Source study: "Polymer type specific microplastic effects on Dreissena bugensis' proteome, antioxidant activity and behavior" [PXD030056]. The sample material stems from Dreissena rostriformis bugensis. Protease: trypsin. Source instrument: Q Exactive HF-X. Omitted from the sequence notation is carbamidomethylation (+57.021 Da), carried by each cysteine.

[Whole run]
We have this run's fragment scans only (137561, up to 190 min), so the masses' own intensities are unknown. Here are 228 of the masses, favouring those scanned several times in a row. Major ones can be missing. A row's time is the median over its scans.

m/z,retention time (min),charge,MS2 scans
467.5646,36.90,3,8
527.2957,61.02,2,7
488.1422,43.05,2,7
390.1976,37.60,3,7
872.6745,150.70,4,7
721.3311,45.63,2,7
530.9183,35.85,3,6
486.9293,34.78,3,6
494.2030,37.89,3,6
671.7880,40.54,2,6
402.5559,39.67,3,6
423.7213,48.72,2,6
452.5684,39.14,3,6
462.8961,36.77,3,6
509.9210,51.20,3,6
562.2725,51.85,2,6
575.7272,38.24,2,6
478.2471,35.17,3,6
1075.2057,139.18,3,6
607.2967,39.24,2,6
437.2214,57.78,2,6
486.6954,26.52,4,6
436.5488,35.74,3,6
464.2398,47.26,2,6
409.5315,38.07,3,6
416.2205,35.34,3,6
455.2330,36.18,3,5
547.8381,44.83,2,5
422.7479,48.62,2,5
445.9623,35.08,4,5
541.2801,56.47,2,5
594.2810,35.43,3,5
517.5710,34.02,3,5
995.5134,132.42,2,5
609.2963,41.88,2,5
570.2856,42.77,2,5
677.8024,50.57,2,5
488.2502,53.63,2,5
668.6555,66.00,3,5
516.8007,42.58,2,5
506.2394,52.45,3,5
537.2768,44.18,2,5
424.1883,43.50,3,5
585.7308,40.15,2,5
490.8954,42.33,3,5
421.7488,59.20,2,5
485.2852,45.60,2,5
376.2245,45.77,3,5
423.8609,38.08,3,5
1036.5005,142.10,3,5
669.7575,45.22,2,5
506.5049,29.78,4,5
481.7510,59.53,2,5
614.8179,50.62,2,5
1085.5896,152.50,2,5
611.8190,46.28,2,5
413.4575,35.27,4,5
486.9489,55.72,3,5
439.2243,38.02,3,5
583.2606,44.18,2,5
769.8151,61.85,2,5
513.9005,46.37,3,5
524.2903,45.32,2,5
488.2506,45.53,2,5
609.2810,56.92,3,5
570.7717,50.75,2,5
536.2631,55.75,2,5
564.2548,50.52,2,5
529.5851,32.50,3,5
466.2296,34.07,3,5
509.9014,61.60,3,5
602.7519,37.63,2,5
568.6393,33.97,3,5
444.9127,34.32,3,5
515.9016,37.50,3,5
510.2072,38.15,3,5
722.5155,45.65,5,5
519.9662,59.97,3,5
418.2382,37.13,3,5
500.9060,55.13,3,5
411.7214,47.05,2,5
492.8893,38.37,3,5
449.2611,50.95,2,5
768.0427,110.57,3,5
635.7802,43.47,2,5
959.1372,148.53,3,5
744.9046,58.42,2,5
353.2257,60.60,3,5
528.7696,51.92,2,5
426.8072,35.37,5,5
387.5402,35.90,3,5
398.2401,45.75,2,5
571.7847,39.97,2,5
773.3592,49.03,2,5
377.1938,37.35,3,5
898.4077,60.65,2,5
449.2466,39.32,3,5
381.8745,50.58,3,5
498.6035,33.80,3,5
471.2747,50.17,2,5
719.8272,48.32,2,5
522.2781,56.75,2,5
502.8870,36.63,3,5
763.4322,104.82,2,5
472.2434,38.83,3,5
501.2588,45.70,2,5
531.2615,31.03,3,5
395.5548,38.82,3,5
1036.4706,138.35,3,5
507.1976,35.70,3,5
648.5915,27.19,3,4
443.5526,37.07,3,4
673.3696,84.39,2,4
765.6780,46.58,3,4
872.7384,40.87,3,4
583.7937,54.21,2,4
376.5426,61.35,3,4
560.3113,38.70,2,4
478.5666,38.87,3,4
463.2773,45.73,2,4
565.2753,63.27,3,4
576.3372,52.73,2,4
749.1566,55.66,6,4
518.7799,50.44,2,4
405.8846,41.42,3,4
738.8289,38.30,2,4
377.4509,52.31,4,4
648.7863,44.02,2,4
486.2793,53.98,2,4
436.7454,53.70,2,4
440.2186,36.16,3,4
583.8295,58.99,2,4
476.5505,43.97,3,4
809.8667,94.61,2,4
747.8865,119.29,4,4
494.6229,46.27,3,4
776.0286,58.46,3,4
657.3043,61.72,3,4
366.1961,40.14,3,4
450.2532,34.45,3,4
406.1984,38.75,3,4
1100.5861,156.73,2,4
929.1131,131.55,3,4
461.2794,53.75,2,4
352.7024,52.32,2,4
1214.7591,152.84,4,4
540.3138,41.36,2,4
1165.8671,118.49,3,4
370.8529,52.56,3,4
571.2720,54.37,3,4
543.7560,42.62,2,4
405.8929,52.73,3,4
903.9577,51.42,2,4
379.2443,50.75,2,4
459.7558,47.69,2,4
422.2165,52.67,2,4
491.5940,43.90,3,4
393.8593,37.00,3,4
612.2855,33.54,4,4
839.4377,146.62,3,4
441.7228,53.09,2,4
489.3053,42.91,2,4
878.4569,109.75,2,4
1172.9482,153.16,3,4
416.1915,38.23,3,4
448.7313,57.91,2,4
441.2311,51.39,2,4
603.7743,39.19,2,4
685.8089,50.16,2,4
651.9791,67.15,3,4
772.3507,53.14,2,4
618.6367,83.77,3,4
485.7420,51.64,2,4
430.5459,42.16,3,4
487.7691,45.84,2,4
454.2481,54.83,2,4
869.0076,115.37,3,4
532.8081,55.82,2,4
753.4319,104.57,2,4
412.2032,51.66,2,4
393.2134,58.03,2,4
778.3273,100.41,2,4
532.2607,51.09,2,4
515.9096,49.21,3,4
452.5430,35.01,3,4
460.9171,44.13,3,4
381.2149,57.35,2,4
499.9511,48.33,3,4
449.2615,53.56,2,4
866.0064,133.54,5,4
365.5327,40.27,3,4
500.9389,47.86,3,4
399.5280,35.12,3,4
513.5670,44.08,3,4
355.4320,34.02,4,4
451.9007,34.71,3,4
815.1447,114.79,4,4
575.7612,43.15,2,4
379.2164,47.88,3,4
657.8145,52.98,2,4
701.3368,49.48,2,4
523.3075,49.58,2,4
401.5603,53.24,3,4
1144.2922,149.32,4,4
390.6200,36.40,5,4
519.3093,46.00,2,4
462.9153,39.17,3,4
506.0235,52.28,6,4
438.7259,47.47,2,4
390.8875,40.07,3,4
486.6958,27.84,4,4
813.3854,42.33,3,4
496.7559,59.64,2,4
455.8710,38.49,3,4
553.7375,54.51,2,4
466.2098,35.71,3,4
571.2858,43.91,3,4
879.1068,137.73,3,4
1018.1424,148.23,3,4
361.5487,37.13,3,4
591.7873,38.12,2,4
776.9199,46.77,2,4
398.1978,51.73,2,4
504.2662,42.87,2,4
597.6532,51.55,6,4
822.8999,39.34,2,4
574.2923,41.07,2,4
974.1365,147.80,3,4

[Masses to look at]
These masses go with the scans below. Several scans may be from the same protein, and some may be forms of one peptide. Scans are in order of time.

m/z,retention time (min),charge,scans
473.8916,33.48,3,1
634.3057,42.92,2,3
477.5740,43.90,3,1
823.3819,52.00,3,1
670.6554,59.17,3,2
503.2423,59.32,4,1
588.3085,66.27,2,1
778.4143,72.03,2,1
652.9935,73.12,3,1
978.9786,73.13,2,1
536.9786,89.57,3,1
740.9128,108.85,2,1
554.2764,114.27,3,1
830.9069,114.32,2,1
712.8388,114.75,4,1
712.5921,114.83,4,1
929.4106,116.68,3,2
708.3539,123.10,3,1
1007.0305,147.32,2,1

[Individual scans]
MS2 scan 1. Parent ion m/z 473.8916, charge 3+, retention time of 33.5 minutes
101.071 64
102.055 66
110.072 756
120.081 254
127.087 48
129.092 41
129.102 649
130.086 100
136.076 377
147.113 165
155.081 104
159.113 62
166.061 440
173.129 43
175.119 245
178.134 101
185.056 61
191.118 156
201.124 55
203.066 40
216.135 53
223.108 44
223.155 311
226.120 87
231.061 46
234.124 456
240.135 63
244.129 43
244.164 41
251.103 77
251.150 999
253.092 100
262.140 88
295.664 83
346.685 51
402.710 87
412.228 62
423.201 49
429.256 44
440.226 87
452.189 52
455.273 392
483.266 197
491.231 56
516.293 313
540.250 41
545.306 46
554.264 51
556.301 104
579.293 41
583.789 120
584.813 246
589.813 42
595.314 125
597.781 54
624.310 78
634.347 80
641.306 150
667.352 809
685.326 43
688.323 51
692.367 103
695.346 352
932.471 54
Identified fragments:
- y1 +R, 175.119
- y4²⁺ +QMR, 295.664
- y6²⁺ +VD, 402.710
- y9²⁺ +AQY, 583.789
- y10²⁺ +D, 641.306
- b2 +HD, 253.092
- b4 +AQ, 452.189
- y5-NH3, 688.323
- imm(Q), 101.071
- imm(H), 110.072
- imm(Y), 136.076
Putative peptide: HDAQYVDQMRR selected as M+1 [85%]; alternatively other [15%]
From: Uncharacterized protein (DPMN_188703, A0A9D4IA65, Dreissena polymorpha)

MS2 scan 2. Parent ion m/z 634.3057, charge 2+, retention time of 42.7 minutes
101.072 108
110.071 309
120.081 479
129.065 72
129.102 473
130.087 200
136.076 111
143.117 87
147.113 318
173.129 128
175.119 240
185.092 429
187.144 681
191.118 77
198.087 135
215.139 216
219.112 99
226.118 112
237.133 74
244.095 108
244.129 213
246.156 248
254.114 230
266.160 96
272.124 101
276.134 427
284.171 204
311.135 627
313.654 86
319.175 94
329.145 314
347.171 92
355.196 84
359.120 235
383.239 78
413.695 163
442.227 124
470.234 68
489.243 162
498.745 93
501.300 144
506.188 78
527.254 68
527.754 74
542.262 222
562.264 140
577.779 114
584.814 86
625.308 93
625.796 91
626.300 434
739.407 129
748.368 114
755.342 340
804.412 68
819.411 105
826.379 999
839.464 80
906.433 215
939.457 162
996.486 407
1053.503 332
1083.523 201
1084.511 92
Identified fragments:
- y1 +R, 175.119
- y2 +A, 246.156
- y4 +NE, 489.243
- y5 +H, 626.300
- y6 +E, 755.342
- y7 +A, 826.379
- y7²⁺, 413.695
- y8 +I, 939.457
- y8²⁺, 470.234
- y9 +G, 996.486
- y9²⁺, 498.745
- y10 +S, 1083.523
- y10²⁺, 542.262
- y11²⁺ +A, 577.779
- b2 +(ac)-AA, 185.092
- b3 +S, 272.124
- b4 +G, 329.145
- b5 +I, 442.227
- b3-H2O, 254.114
- b4-H2O, 311.135
- a3, 244.129
- p-NH3²⁺, 625.796
- imm(H), 110.071
Putative peptide: (ac)-AASGIAEHNEAR [99%]
From: Uncharacterized protein (DPMN_188703, A0A9D4IA65, Dreissena polymorpha)
Another precursor seems to contribute: TIFSASCPEKK [z=2] - y1 147.113, b2 215.139, y4 501.300, y6 748.368, y8 906.433, y9 1053.503

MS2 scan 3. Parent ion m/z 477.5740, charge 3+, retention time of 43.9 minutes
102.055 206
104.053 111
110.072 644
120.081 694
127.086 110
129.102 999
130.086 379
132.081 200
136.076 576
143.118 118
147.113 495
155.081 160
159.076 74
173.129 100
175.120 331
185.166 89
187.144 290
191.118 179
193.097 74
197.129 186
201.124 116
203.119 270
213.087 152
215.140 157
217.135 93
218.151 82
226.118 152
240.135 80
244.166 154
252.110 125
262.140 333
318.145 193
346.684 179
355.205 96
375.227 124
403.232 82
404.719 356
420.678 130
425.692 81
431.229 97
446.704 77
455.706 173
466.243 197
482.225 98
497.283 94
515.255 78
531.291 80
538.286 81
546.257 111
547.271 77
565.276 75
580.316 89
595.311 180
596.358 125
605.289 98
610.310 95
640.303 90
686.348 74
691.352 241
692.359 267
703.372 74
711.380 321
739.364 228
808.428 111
Identified fragments: none
Putative peptide: unknown

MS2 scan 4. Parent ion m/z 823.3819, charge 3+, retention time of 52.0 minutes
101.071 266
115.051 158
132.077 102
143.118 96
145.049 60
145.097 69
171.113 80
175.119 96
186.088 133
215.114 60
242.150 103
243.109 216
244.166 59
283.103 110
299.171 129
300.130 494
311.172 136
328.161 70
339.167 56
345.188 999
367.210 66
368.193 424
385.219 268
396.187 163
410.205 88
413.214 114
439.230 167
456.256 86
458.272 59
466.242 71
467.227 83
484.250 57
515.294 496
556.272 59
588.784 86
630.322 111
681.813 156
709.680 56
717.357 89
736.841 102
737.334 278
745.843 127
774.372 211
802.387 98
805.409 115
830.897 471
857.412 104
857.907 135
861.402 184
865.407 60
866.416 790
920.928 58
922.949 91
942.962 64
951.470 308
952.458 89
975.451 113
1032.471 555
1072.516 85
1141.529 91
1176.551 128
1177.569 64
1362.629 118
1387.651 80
Identified fragments: none
Putative peptide: unidentified

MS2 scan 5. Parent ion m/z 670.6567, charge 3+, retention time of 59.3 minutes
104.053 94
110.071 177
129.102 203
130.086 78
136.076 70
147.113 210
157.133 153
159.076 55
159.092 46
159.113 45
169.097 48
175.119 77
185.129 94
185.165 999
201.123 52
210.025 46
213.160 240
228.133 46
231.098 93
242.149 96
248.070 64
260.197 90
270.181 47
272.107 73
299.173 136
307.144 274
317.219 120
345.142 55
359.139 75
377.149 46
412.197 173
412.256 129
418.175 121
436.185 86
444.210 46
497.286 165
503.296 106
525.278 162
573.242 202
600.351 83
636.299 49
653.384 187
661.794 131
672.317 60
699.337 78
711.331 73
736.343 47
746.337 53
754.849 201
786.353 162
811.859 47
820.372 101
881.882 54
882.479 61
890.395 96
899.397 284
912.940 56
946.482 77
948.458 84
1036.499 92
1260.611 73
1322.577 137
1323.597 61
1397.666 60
Identified fragments:
- y1 +K, 147.113
- y2 +C, 307.144
- y3 +E, 436.185
- y4 +H, 573.242
- y5 +V, 672.317
- y6 +N, 786.353
- y8 +HI, 1036.499
- y11 +GND, 1322.577
- y11²⁺, 661.794
- y12²⁺ +V, 711.331
- y13²⁺ +S, 754.849
- y14²⁺ +M, 820.372
- y16²⁺ +GT, 899.397
- b2 +VI, 213.160
- b3 +G, 270.181
- y1-H2O, 129.102
- y1-NH3, 130.086
- y3-H2O, 418.175
- y13-NH3²⁺, 746.337
- y14-NH3²⁺, 811.859
- y16-H2O²⁺, 890.395
- a2, 185.165
- internal GT, 159.076
- internal IN, 228.133
- internal GTMS, 377.149
- imm(M), 104.053
- imm(H), 110.071
Putative peptide: VIGTMSVGNDHINVHECK [99%]
From: Glyoxylate reductase/hydroxypyruvate reductase (DPMN_168423, A0A9D4F1R7, Dreissena polymorpha)

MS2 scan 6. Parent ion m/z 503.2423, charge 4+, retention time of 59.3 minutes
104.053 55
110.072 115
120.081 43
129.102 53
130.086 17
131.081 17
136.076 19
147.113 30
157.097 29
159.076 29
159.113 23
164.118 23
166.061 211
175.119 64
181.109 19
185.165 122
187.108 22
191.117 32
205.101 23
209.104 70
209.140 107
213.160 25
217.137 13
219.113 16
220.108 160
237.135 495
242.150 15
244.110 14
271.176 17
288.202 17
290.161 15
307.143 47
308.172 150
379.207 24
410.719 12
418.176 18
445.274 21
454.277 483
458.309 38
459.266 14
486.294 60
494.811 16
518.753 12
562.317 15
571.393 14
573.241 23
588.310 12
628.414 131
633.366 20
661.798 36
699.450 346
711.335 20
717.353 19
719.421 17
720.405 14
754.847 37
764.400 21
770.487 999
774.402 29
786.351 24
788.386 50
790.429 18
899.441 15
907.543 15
Same neutral mass as scan 5, at another charge and at about the same time. Recurring here: scan 5's b2, y1, y2, y4, y6, y11²⁺, y12²⁺ and y13²⁺.
Identified fragments:
- y1 +K, 147.113
- y2 +C, 307.143
- y4 +HE, 573.241
- y6 +NV, 786.351
- y7 +I, 899.441
- y8²⁺ +H, 518.753
- y11²⁺ +GND, 661.798
- y12²⁺ +V, 711.335
- y13²⁺ +S, 754.847
- b2 +VI, 213.160
- y1-H2O, 129.102
- y1-NH3, 130.086
- y3-H2O, 418.176
- a2, 185.165
- imm(M), 104.053
- imm(H), 110.072
Putative peptide: VIGTMSVGNDHINVHECK [90%]
From: Glyoxylate reductase/hydroxypyruvate reductase (DPMN_168423, A0A9D4F1R7, Dreissena polymorpha)
Another precursor seems to contribute: VHAAGLGLIR [z=2] - y1 175.119, b2 237.135, y2 288.202, b3 308.172, b4 379.207, y4 458.309, y5 571.393, y6 628.414, y7 699.450, b8 719.421, y8 770.487, y9 907.543

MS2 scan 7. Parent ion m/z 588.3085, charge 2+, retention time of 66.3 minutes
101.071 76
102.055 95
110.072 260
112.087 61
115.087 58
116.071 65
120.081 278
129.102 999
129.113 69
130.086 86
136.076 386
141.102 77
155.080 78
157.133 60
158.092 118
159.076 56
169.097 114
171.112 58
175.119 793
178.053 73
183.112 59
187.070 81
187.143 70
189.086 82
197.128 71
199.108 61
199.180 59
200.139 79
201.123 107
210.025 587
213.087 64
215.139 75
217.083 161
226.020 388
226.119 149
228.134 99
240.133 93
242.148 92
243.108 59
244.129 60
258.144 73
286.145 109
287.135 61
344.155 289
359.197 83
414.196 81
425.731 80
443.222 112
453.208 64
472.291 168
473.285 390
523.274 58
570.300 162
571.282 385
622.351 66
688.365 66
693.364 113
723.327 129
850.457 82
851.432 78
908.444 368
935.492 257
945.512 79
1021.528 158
Identified fragments: none
Putative peptide: unknown

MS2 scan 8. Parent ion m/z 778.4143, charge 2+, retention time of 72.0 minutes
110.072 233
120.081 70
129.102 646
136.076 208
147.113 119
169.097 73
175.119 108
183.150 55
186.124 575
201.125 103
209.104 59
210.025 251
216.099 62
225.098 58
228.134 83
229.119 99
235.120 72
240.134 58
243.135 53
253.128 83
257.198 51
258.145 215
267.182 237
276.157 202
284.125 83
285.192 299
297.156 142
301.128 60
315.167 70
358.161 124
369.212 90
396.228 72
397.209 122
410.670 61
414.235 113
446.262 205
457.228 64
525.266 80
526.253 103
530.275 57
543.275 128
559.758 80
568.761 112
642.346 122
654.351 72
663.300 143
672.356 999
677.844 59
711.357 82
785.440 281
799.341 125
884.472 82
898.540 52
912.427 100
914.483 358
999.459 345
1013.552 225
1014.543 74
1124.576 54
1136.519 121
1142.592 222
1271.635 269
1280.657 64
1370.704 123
Identified fragments: none
Putative peptide: no peptide assigned

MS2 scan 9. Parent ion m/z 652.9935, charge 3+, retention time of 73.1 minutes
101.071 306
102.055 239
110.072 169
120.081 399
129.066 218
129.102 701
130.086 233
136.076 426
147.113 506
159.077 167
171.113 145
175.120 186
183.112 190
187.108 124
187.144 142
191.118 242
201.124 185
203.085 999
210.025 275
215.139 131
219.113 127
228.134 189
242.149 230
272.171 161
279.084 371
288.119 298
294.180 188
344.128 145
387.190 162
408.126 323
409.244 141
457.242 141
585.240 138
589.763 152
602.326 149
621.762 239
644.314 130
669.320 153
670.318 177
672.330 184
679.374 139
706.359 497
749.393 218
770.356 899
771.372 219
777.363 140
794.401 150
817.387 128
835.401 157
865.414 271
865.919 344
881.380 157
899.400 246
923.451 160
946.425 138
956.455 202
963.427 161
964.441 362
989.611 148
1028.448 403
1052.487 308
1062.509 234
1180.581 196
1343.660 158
Identified fragments:
- y1 +K, 147.113
- y3 +YV, 409.244
- y6 +AAQ, 679.374
- y7 +D, 794.401
- y8 +E, 923.451
- y9 +E, 1052.487
- y10 +K, 1180.581
- y11 +Y, 1343.660
- y11²⁺, 672.330
- y15²⁺, 865.414
- b2 +GA, 129.066
- b3 +V, 228.134
- b8, 777.363
- y1-H2O, 129.102
- y1-NH3, 130.086
- a2, 101.071
- internal SAE, 288.119
- internal KEE, 387.190
- imm(E), 102.055
- imm(Y), 136.076
- y15²⁺ isotope, 865.919
Putative peptide: GAVSAEVYKEEDAAQYVK [90%]
From: Cyclic nucleotide-binding domain-containing protein (DPMN_024876, A0A9D4LN96, Dreissena polymorpha)

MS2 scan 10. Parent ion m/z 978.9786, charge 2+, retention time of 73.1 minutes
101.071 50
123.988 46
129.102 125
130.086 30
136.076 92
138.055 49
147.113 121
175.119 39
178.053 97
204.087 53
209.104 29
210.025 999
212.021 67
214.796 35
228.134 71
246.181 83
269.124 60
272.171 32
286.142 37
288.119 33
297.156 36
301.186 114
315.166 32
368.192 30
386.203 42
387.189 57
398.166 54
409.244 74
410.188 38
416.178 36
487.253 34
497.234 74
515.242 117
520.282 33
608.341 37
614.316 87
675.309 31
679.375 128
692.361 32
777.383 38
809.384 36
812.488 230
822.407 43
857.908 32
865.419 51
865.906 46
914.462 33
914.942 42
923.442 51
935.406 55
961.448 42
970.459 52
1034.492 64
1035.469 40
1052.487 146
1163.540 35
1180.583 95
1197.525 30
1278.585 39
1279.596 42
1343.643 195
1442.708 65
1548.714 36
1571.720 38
Same neutral mass as scan 9, in a different charge state and at about the same time. Shared peaks include scan 9's y1, y3, y6, y8, y9, y10, y11 and y15²⁺.
Identified fragments:
- y1 +K, 147.113
- y2 +V, 246.181
- y3 +Y, 409.244
- y5 +AQ, 608.341
- y6 +A, 679.375
- y8 +ED, 923.442
- y9 +E, 1052.487
- y10 +K, 1180.583
- y11 +Y, 1343.643
- y12 +V, 1442.708
- y15²⁺ +SAE, 865.419
- y16²⁺ +V, 914.942
- b3 +GAV, 228.134
- b4 +S, 315.166
- b5 +A, 386.203
- b6 +E, 515.242
- b7 +V, 614.316
- b8 +Y, 777.383
- b12, 1278.585
- b13²⁺ +A, 675.309
- b15 +AQ, 1548.714
- y1-H2O, 129.102
- y1-NH3, 130.086
- y4-NH3, 520.282
- y9-NH3, 1035.469
- b4-H2O, 297.156
- b5-H2O, 368.192
- b6-H2O, 497.234
- a2, 101.071
- a6, 487.253
- p-NH3²⁺, 970.459
- internal SAE, 288.119
- internal KEE, 387.189
- imm(Y), 136.076
- b12 isotope, 1279.596
Putative peptide: GAVSAEVYKEEDAAQYVK [99%]
From: Cyclic nucleotide-binding domain-containing protein (DPMN_024876, A0A9D4LN96, Dreissena polymorpha)

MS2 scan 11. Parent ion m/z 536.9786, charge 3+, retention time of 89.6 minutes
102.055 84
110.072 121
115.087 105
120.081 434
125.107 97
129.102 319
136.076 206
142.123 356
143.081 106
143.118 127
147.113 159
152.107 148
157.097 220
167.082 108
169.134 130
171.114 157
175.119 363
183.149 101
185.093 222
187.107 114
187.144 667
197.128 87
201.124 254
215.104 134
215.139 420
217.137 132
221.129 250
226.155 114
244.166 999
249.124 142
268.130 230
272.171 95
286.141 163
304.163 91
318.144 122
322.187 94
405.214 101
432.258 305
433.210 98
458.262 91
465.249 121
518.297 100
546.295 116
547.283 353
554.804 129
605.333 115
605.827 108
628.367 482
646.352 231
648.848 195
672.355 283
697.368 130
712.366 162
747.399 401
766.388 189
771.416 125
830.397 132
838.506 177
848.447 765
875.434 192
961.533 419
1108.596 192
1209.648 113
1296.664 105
Identified fragments:
- y1 +K, 147.113
- y2 +P, 244.166
- y4 +VD, 458.262
- y6 +DV, 672.355
- b6, 628.367
- b8 +PL, 838.506
- y1-H2O, 129.102
- y2-H2O, 226.155
- imm(E), 102.055
Putative peptide: KVAISEPLVDVVDPK [90%]
From: type I protein arginine methyltransferase (DPMN_001207, A0A9D4MKI6, Dreissena polymorpha)

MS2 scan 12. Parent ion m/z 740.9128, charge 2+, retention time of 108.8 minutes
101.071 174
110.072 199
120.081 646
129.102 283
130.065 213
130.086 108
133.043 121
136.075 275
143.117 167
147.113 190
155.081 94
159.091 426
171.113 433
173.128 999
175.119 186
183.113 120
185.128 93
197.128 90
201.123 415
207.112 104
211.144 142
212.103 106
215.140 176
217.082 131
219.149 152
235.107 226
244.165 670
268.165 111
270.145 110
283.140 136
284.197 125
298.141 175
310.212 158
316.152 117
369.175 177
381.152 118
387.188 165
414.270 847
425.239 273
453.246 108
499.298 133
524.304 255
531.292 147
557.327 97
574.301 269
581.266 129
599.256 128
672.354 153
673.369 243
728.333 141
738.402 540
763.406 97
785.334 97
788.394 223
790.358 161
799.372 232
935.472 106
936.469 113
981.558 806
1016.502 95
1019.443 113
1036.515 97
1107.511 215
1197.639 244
Against scan 11, this peptide measures about 128.10 Da lighter. Recurring here: that scan's y1, y2 and y6.
Identified fragments:
- y1 +K, 147.113
- y2 +P, 244.165
- y5 +VVD, 557.327
- y6 +D, 672.354
- y9 +PLV, 981.558
- y11 +SE, 1197.639
- b2 +VA, 171.113
- b3 +I, 284.197
- y1-H2O, 129.102
- y1-NH3, 130.086
- a2, 143.117
- internal PLV, 310.212
- internal PLVD, 425.239
- internal PLVDV, 524.304
Putative peptide: VAISEPLVDVVDPK [99%]
From: type I protein arginine methyltransferase (DPMN_001207, A0A9D4MKI6, Dreissena polymorpha)

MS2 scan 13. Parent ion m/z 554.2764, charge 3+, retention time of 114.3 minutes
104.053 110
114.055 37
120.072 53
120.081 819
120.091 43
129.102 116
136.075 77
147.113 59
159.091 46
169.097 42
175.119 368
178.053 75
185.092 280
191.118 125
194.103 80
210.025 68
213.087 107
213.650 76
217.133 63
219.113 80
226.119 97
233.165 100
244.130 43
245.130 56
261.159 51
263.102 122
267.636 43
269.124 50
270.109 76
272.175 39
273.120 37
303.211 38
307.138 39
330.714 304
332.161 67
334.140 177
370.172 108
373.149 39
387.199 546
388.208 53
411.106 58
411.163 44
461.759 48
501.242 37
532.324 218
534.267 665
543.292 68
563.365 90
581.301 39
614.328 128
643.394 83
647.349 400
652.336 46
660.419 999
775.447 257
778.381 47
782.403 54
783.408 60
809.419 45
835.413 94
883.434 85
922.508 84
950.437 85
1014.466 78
Identified fragments:
- y1 +R, 175.119
- y3 +PD, 387.199
- y3²⁺, 194.103
- y4 +F, 534.267
- y4²⁺, 267.636
- y5 +I, 647.349
- y7 +GM, 835.413
- y8 +D, 950.437
- b2 +DK, 244.130
- b4 +WL, 543.292
- b5 +A, 614.328
- b8 +PDG, 883.434
- b9 +M, 1014.466
- y2-NH3, 273.120
- y3-NH3, 370.172
- b2-H2O, 226.119
- b2-NH3²⁺, 114.055
- internal AP, 169.097
- internal PD-CO, 185.092
- internal PD, 213.087
- internal IF-CO, 233.165
- internal MI, 245.130
- internal IF, 261.159
- internal PDG, 270.109
- imm(M), 104.053
- imm(F), 120.081
- imm(W), 159.091
Putative peptide: DKWLAPDGMIFPDR [99%]
From: type I protein arginine methyltransferase (DPMN_001207, A0A9D4MKI6, Dreissena polymorpha)

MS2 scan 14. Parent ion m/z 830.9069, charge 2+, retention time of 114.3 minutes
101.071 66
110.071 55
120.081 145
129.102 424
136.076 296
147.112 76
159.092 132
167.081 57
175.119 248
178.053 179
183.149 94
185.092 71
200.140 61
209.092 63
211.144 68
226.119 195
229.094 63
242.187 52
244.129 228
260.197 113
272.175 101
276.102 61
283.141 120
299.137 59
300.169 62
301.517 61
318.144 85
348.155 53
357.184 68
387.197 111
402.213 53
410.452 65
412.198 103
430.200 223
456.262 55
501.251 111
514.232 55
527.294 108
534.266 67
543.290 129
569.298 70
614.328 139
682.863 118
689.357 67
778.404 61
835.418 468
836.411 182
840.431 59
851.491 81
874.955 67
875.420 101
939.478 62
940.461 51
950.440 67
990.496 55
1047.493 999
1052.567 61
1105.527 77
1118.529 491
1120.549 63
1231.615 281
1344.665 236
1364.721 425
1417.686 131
The same neutral mass as scan 13, in a different charge state and at about the same time. The peaks in common include that scan's b2, b4, b5, y1, y3, y4, y7 and y8.
Identified fragments:
- y1 +R, 175.119
- y3 +PD, 387.197
- y4 +F, 534.266
- y7 +GMI, 835.418
- y8 +D, 950.440
- y9 +P, 1047.493
- y10 +A, 1118.529
- y11 +L, 1231.615
- y12 +W, 1417.686
- b2 +DK, 244.129
- b4 +WL, 543.290
- b5 +A, 614.328
- b2-H2O, 226.119
- b3-H2O, 412.198
- a3, 402.213
- internal WL-CO, 272.175
- internal WL, 300.169
- internal PDGMI, 514.232
- imm(F), 120.081
- imm(W), 159.092
Putative peptide: DKWLAPDGMIFPDR [99%]
From: type I protein arginine methyltransferase (DPMN_001207, A0A9D4MKI6, Dreissena polymorpha)

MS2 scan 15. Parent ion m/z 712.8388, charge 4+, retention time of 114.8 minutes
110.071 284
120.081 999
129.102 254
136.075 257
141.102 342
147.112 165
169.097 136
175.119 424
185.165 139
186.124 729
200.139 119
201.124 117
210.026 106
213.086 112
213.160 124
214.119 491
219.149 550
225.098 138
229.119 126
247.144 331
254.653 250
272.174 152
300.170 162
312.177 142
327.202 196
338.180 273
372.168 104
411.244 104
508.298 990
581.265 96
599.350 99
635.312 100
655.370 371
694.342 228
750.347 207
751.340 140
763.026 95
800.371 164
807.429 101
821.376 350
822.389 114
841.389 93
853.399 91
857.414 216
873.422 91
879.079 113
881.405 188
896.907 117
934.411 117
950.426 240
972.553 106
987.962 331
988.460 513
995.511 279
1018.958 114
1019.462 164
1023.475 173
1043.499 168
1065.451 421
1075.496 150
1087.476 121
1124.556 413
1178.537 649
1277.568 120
Identified fragments:
- y1 +R, 175.119
- y2 +H, 312.177
- y3 +V, 411.244
- y4 +P, 508.298
- y4²⁺, 254.653
- y5 +F, 655.370
- y8 +DAM(ox), 988.460
- y17²⁺, 1018.958
- y18²⁺ +L, 1075.496
- y19³⁺ +H, 763.026
- b2 +NV, 214.119
- b3 +L, 327.202
- b14²⁺, 800.371
- b17²⁺ +IFD, 987.962
- b18²⁺ +A, 1023.475
- y18-CH4SO²⁺, 1043.499
- y20-H2O²⁺, 1178.537
- a2, 186.124
- internal VL-CO, 185.165
- internal LD-CO, 201.124
- internal VL, 213.160
- internal SH, 225.098
- internal LD, 229.119
- internal SHL, 338.180
- internal FSH, 372.168
- imm(H), 110.071
- imm(F), 120.081
- y17²⁺ isotope, 1019.462
Putative peptide: NVLFSHLDDAERSDIFDAM(ox)FPVHR selected as M+1 [40%]; alternatively other [60%]
From: Cyclic nucleotide-binding domain-containing protein (DPMN_024876, A0A9D4LN96, Dreissena polymorpha), if the peptide is right

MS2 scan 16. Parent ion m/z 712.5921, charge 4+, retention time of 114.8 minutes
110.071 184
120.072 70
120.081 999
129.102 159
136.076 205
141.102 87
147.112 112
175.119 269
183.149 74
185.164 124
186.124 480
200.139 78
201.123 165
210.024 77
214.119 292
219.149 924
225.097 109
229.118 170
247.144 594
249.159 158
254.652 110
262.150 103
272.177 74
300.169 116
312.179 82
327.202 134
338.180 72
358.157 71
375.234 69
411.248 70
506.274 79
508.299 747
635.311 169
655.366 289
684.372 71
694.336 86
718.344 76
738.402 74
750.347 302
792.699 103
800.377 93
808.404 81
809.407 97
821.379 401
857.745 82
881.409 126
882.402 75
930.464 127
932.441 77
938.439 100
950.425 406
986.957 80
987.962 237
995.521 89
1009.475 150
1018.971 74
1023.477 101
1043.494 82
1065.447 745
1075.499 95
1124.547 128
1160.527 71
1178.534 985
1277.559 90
Identified fragments:
- y1 +R, 175.119
- y2 +H, 312.179
- y3 +V, 411.248
- y4 +P, 508.299
- y4²⁺, 254.652
- y5 +F, 655.366
- y17²⁺, 1018.971
- y18²⁺ +L, 1075.499
- b2 +NV, 214.119
- b3 +L, 327.202
- b14²⁺, 800.377
- b16²⁺ +IF, 930.464
- b17²⁺ +D, 987.962
- b18²⁺ +A, 1023.477
- y6-CH4SO, 738.402
- y17-CH4SO²⁺, 986.957
- y20-H2O²⁺, 1178.534
- a2, 186.124
- internal LD-CO, 201.123
- internal SH, 225.097
- internal LD, 229.118
- internal SHL, 338.180
- imm(H), 110.071
- imm(F), 120.081
Putative peptide: NVLFSHLDDAERSDIFDAM(ox)FPVHR [99%]
From: Cyclic nucleotide-binding domain-containing protein (DPMN_024876, A0A9D4LN96, Dreissena polymorpha)

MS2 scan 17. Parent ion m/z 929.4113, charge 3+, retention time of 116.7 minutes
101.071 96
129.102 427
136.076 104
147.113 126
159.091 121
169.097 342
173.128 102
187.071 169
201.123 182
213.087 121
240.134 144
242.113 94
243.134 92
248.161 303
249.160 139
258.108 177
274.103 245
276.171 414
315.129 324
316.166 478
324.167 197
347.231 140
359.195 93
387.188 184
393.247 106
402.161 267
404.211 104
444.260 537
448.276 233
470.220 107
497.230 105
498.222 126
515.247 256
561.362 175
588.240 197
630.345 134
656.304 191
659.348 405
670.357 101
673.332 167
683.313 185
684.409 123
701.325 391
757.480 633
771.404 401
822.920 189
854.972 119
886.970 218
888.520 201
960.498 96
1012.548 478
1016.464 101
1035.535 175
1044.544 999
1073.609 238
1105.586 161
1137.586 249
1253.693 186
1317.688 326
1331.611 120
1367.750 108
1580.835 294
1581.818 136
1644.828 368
Identified fragments: none
Putative peptide: not identified

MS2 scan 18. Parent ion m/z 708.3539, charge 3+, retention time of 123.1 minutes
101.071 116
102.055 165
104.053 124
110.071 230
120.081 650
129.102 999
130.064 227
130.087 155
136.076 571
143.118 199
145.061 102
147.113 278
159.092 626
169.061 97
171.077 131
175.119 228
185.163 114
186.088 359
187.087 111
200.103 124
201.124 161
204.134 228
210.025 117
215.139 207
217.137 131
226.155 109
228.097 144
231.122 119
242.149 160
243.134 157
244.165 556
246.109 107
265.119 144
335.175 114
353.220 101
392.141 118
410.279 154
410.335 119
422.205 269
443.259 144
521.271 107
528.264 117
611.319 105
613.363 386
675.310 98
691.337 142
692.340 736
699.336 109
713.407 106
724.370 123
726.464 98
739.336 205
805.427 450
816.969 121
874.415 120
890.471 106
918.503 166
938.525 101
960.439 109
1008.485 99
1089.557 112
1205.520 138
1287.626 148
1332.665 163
Identified fragments:
- y1 +K, 147.113
- y2 +G, 204.134
- y3 +M, 335.175
- y4 +S, 422.205
- y5 +V, 521.271
- y7 +GN, 692.340
- y8 +L, 805.427
- y9 +L, 918.503
- y12 +PMW, 1332.665
- b2 +SG, 145.061
- b3 +T, 246.109
- b11, 1205.520
- y1-H2O, 129.102
- y1-NH3, 130.087
- y7-NH3, 675.310
- b3-H2O, 228.097
- internal PMWL, 528.264
- imm(M), 104.053
- imm(W), 159.092
Putative peptide: SGTSGSWKPMWLLGNVSMGK [99%]
From: Glyoxylate reductase/hydroxypyruvate reductase (DPMN_168423, A0A9D4F1R7, Dreissena polymorpha)

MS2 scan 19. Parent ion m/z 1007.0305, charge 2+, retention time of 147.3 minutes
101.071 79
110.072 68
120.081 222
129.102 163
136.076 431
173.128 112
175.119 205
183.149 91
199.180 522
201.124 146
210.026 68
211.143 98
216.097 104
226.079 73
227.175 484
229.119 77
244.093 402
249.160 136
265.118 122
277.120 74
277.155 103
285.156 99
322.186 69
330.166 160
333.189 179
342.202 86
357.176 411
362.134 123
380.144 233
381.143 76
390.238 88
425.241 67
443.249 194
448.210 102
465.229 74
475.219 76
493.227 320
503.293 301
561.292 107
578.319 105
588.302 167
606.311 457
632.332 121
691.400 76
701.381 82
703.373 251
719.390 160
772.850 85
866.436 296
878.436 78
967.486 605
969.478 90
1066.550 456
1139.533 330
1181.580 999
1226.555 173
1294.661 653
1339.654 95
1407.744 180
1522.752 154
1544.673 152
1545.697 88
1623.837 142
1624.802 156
Identified fragments:
- y1 +R, 175.119
- y3 +AS, 333.189
- y5 +GI, 503.293
- y6 +E, 632.332
- y7 +A, 703.373
- y8 +Y, 866.436
- y9 +T, 967.486
- y10 +V, 1066.550
- y11 +D, 1181.580
- y12 +I, 1294.661
- y13 +L, 1407.744
- y14 +D, 1522.752
- y15 +T, 1623.837
- b2 +IL, 227.175
- b3 +Y, 390.238
- b5 +TD, 606.311
- b6 +L, 719.390
- b5-H2O, 588.302
- b6-H2O, 701.381
- a2, 199.180
- a5, 578.319
- a6, 691.400
- internal VT-CO, 173.128
- internal VT, 201.124
- internal DL, 229.119
- internal LY-CO, 249.160
- internal YT, 265.118
- internal LY, 277.155
- internal TDL, 330.166
- internal DLI, 342.202
- internal YTD-H2O, 362.134
- internal YTD, 380.144
- internal TDLI, 443.249
- internal LYTD, 493.227
- imm(Y), 136.076
Putative peptide: ILYTDLIDVTYAEGIASR [99%]
From: Glyoxylate reductase/hydroxypyruvate reductase (DPMN_168423, A0A9D4F1R7, Dreissena polymorpha)

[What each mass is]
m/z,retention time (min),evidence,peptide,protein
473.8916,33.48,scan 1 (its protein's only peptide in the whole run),HDAQYVDQMRR selected as M+1,Uncharacterized protein (A0A9D4IA65) (rests on one peptide)
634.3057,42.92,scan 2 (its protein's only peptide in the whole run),(ac)-AASGIAEHNEAR,Uncharacterized protein (A0A9D4IA65) (rests on one peptide)
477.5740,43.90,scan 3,unknown,-
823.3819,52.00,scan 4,unknown,-
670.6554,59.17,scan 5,VIGTMSVGNDHINVHECK,Glyoxylate reductase/hydroxypyruvate reductase (A0A9D4F1R7)
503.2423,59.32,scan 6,VIGTMSVGNDHINVHECK,Glyoxylate reductase/hydroxypyruvate reductase (A0A9D4F1R7)
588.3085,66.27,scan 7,unknown,-
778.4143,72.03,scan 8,unknown,-
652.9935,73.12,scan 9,GAVSAEVYKEEDAAQYVK,Cyclic nucleotide-binding domain-containing protein (A0A9D4LN96)
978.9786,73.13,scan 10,GAVSAEVYKEEDAAQYVK,Cyclic nucleotide-binding domain-containing protein (A0A9D4LN96)
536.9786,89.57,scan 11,KVAISEPLVDVVDPK,type I protein arginine methyltransferase (A0A9D4MKI6)
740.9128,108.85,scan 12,VAISEPLVDVVDPK,type I protein arginine methyltransferase (A0A9D4MKI6)
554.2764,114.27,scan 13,DKWLAPDGMIFPDR,type I protein arginine methyltransferase (A0A9D4MKI6)
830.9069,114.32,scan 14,DKWLAPDGMIFPDR,type I protein arginine methyltransferase (A0A9D4MKI6)
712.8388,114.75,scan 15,NVLFSHLDDAERSDIFDAM(ox)FPVHR selected as M+1 (only a guess),"Cyclic nucleotide-binding domain-containing protein (A0A9D4LN96), if the peptide is right"
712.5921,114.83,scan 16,NVLFSHLDDAERSDIFDAM(ox)FPVHR,Cyclic nucleotide-binding domain-containing protein (A0A9D4LN96)
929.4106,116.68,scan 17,unknown,-
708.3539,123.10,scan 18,SGTSGSWKPMWLLGNVSMGK,Glyoxylate reductase/hydroxypyruvate reductase (A0A9D4F1R7)
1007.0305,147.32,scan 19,ILYTDLIDVTYAEGIASR,Glyoxylate reductase/hydroxypyruvate reductase (A0A9D4F1R7)

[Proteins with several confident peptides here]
- Scans 1 and 2: 2 peptides of Uncharacterized protein (DPMN_188703, A0A9D4IA65, Dreissena polymorpha). These scans cover residues 2-13 and 77-87 of its 115 residues.
- Scans 5, 6, 18 and 19: 3 peptides of Glyoxylate reductase/hydroxypyruvate reductase (DPMN_168423, A0A9D4F1R7, Dreissena polymorpha). These scans cover residues 72-89, 130-149 and 175-192 of its 311 residues.
- Scans 9, 10 and 16: 2 peptides of Cyclic nucleotide-binding domain-containing protein (DPMN_024876, A0A9D4LN96, Dreissena polymorpha). These scans cover residues 77-94 and 114-137 of its 215 residues. Scan 15 may belong here too.
- Scans 11, 12, 13 and 14: 3 peptides of type I protein arginine methyltransferase (DPMN_001207, A0A9D4MKI6, Dreissena polymorpha). These scans cover residues 161-174 and 208-222 of its 272 residues.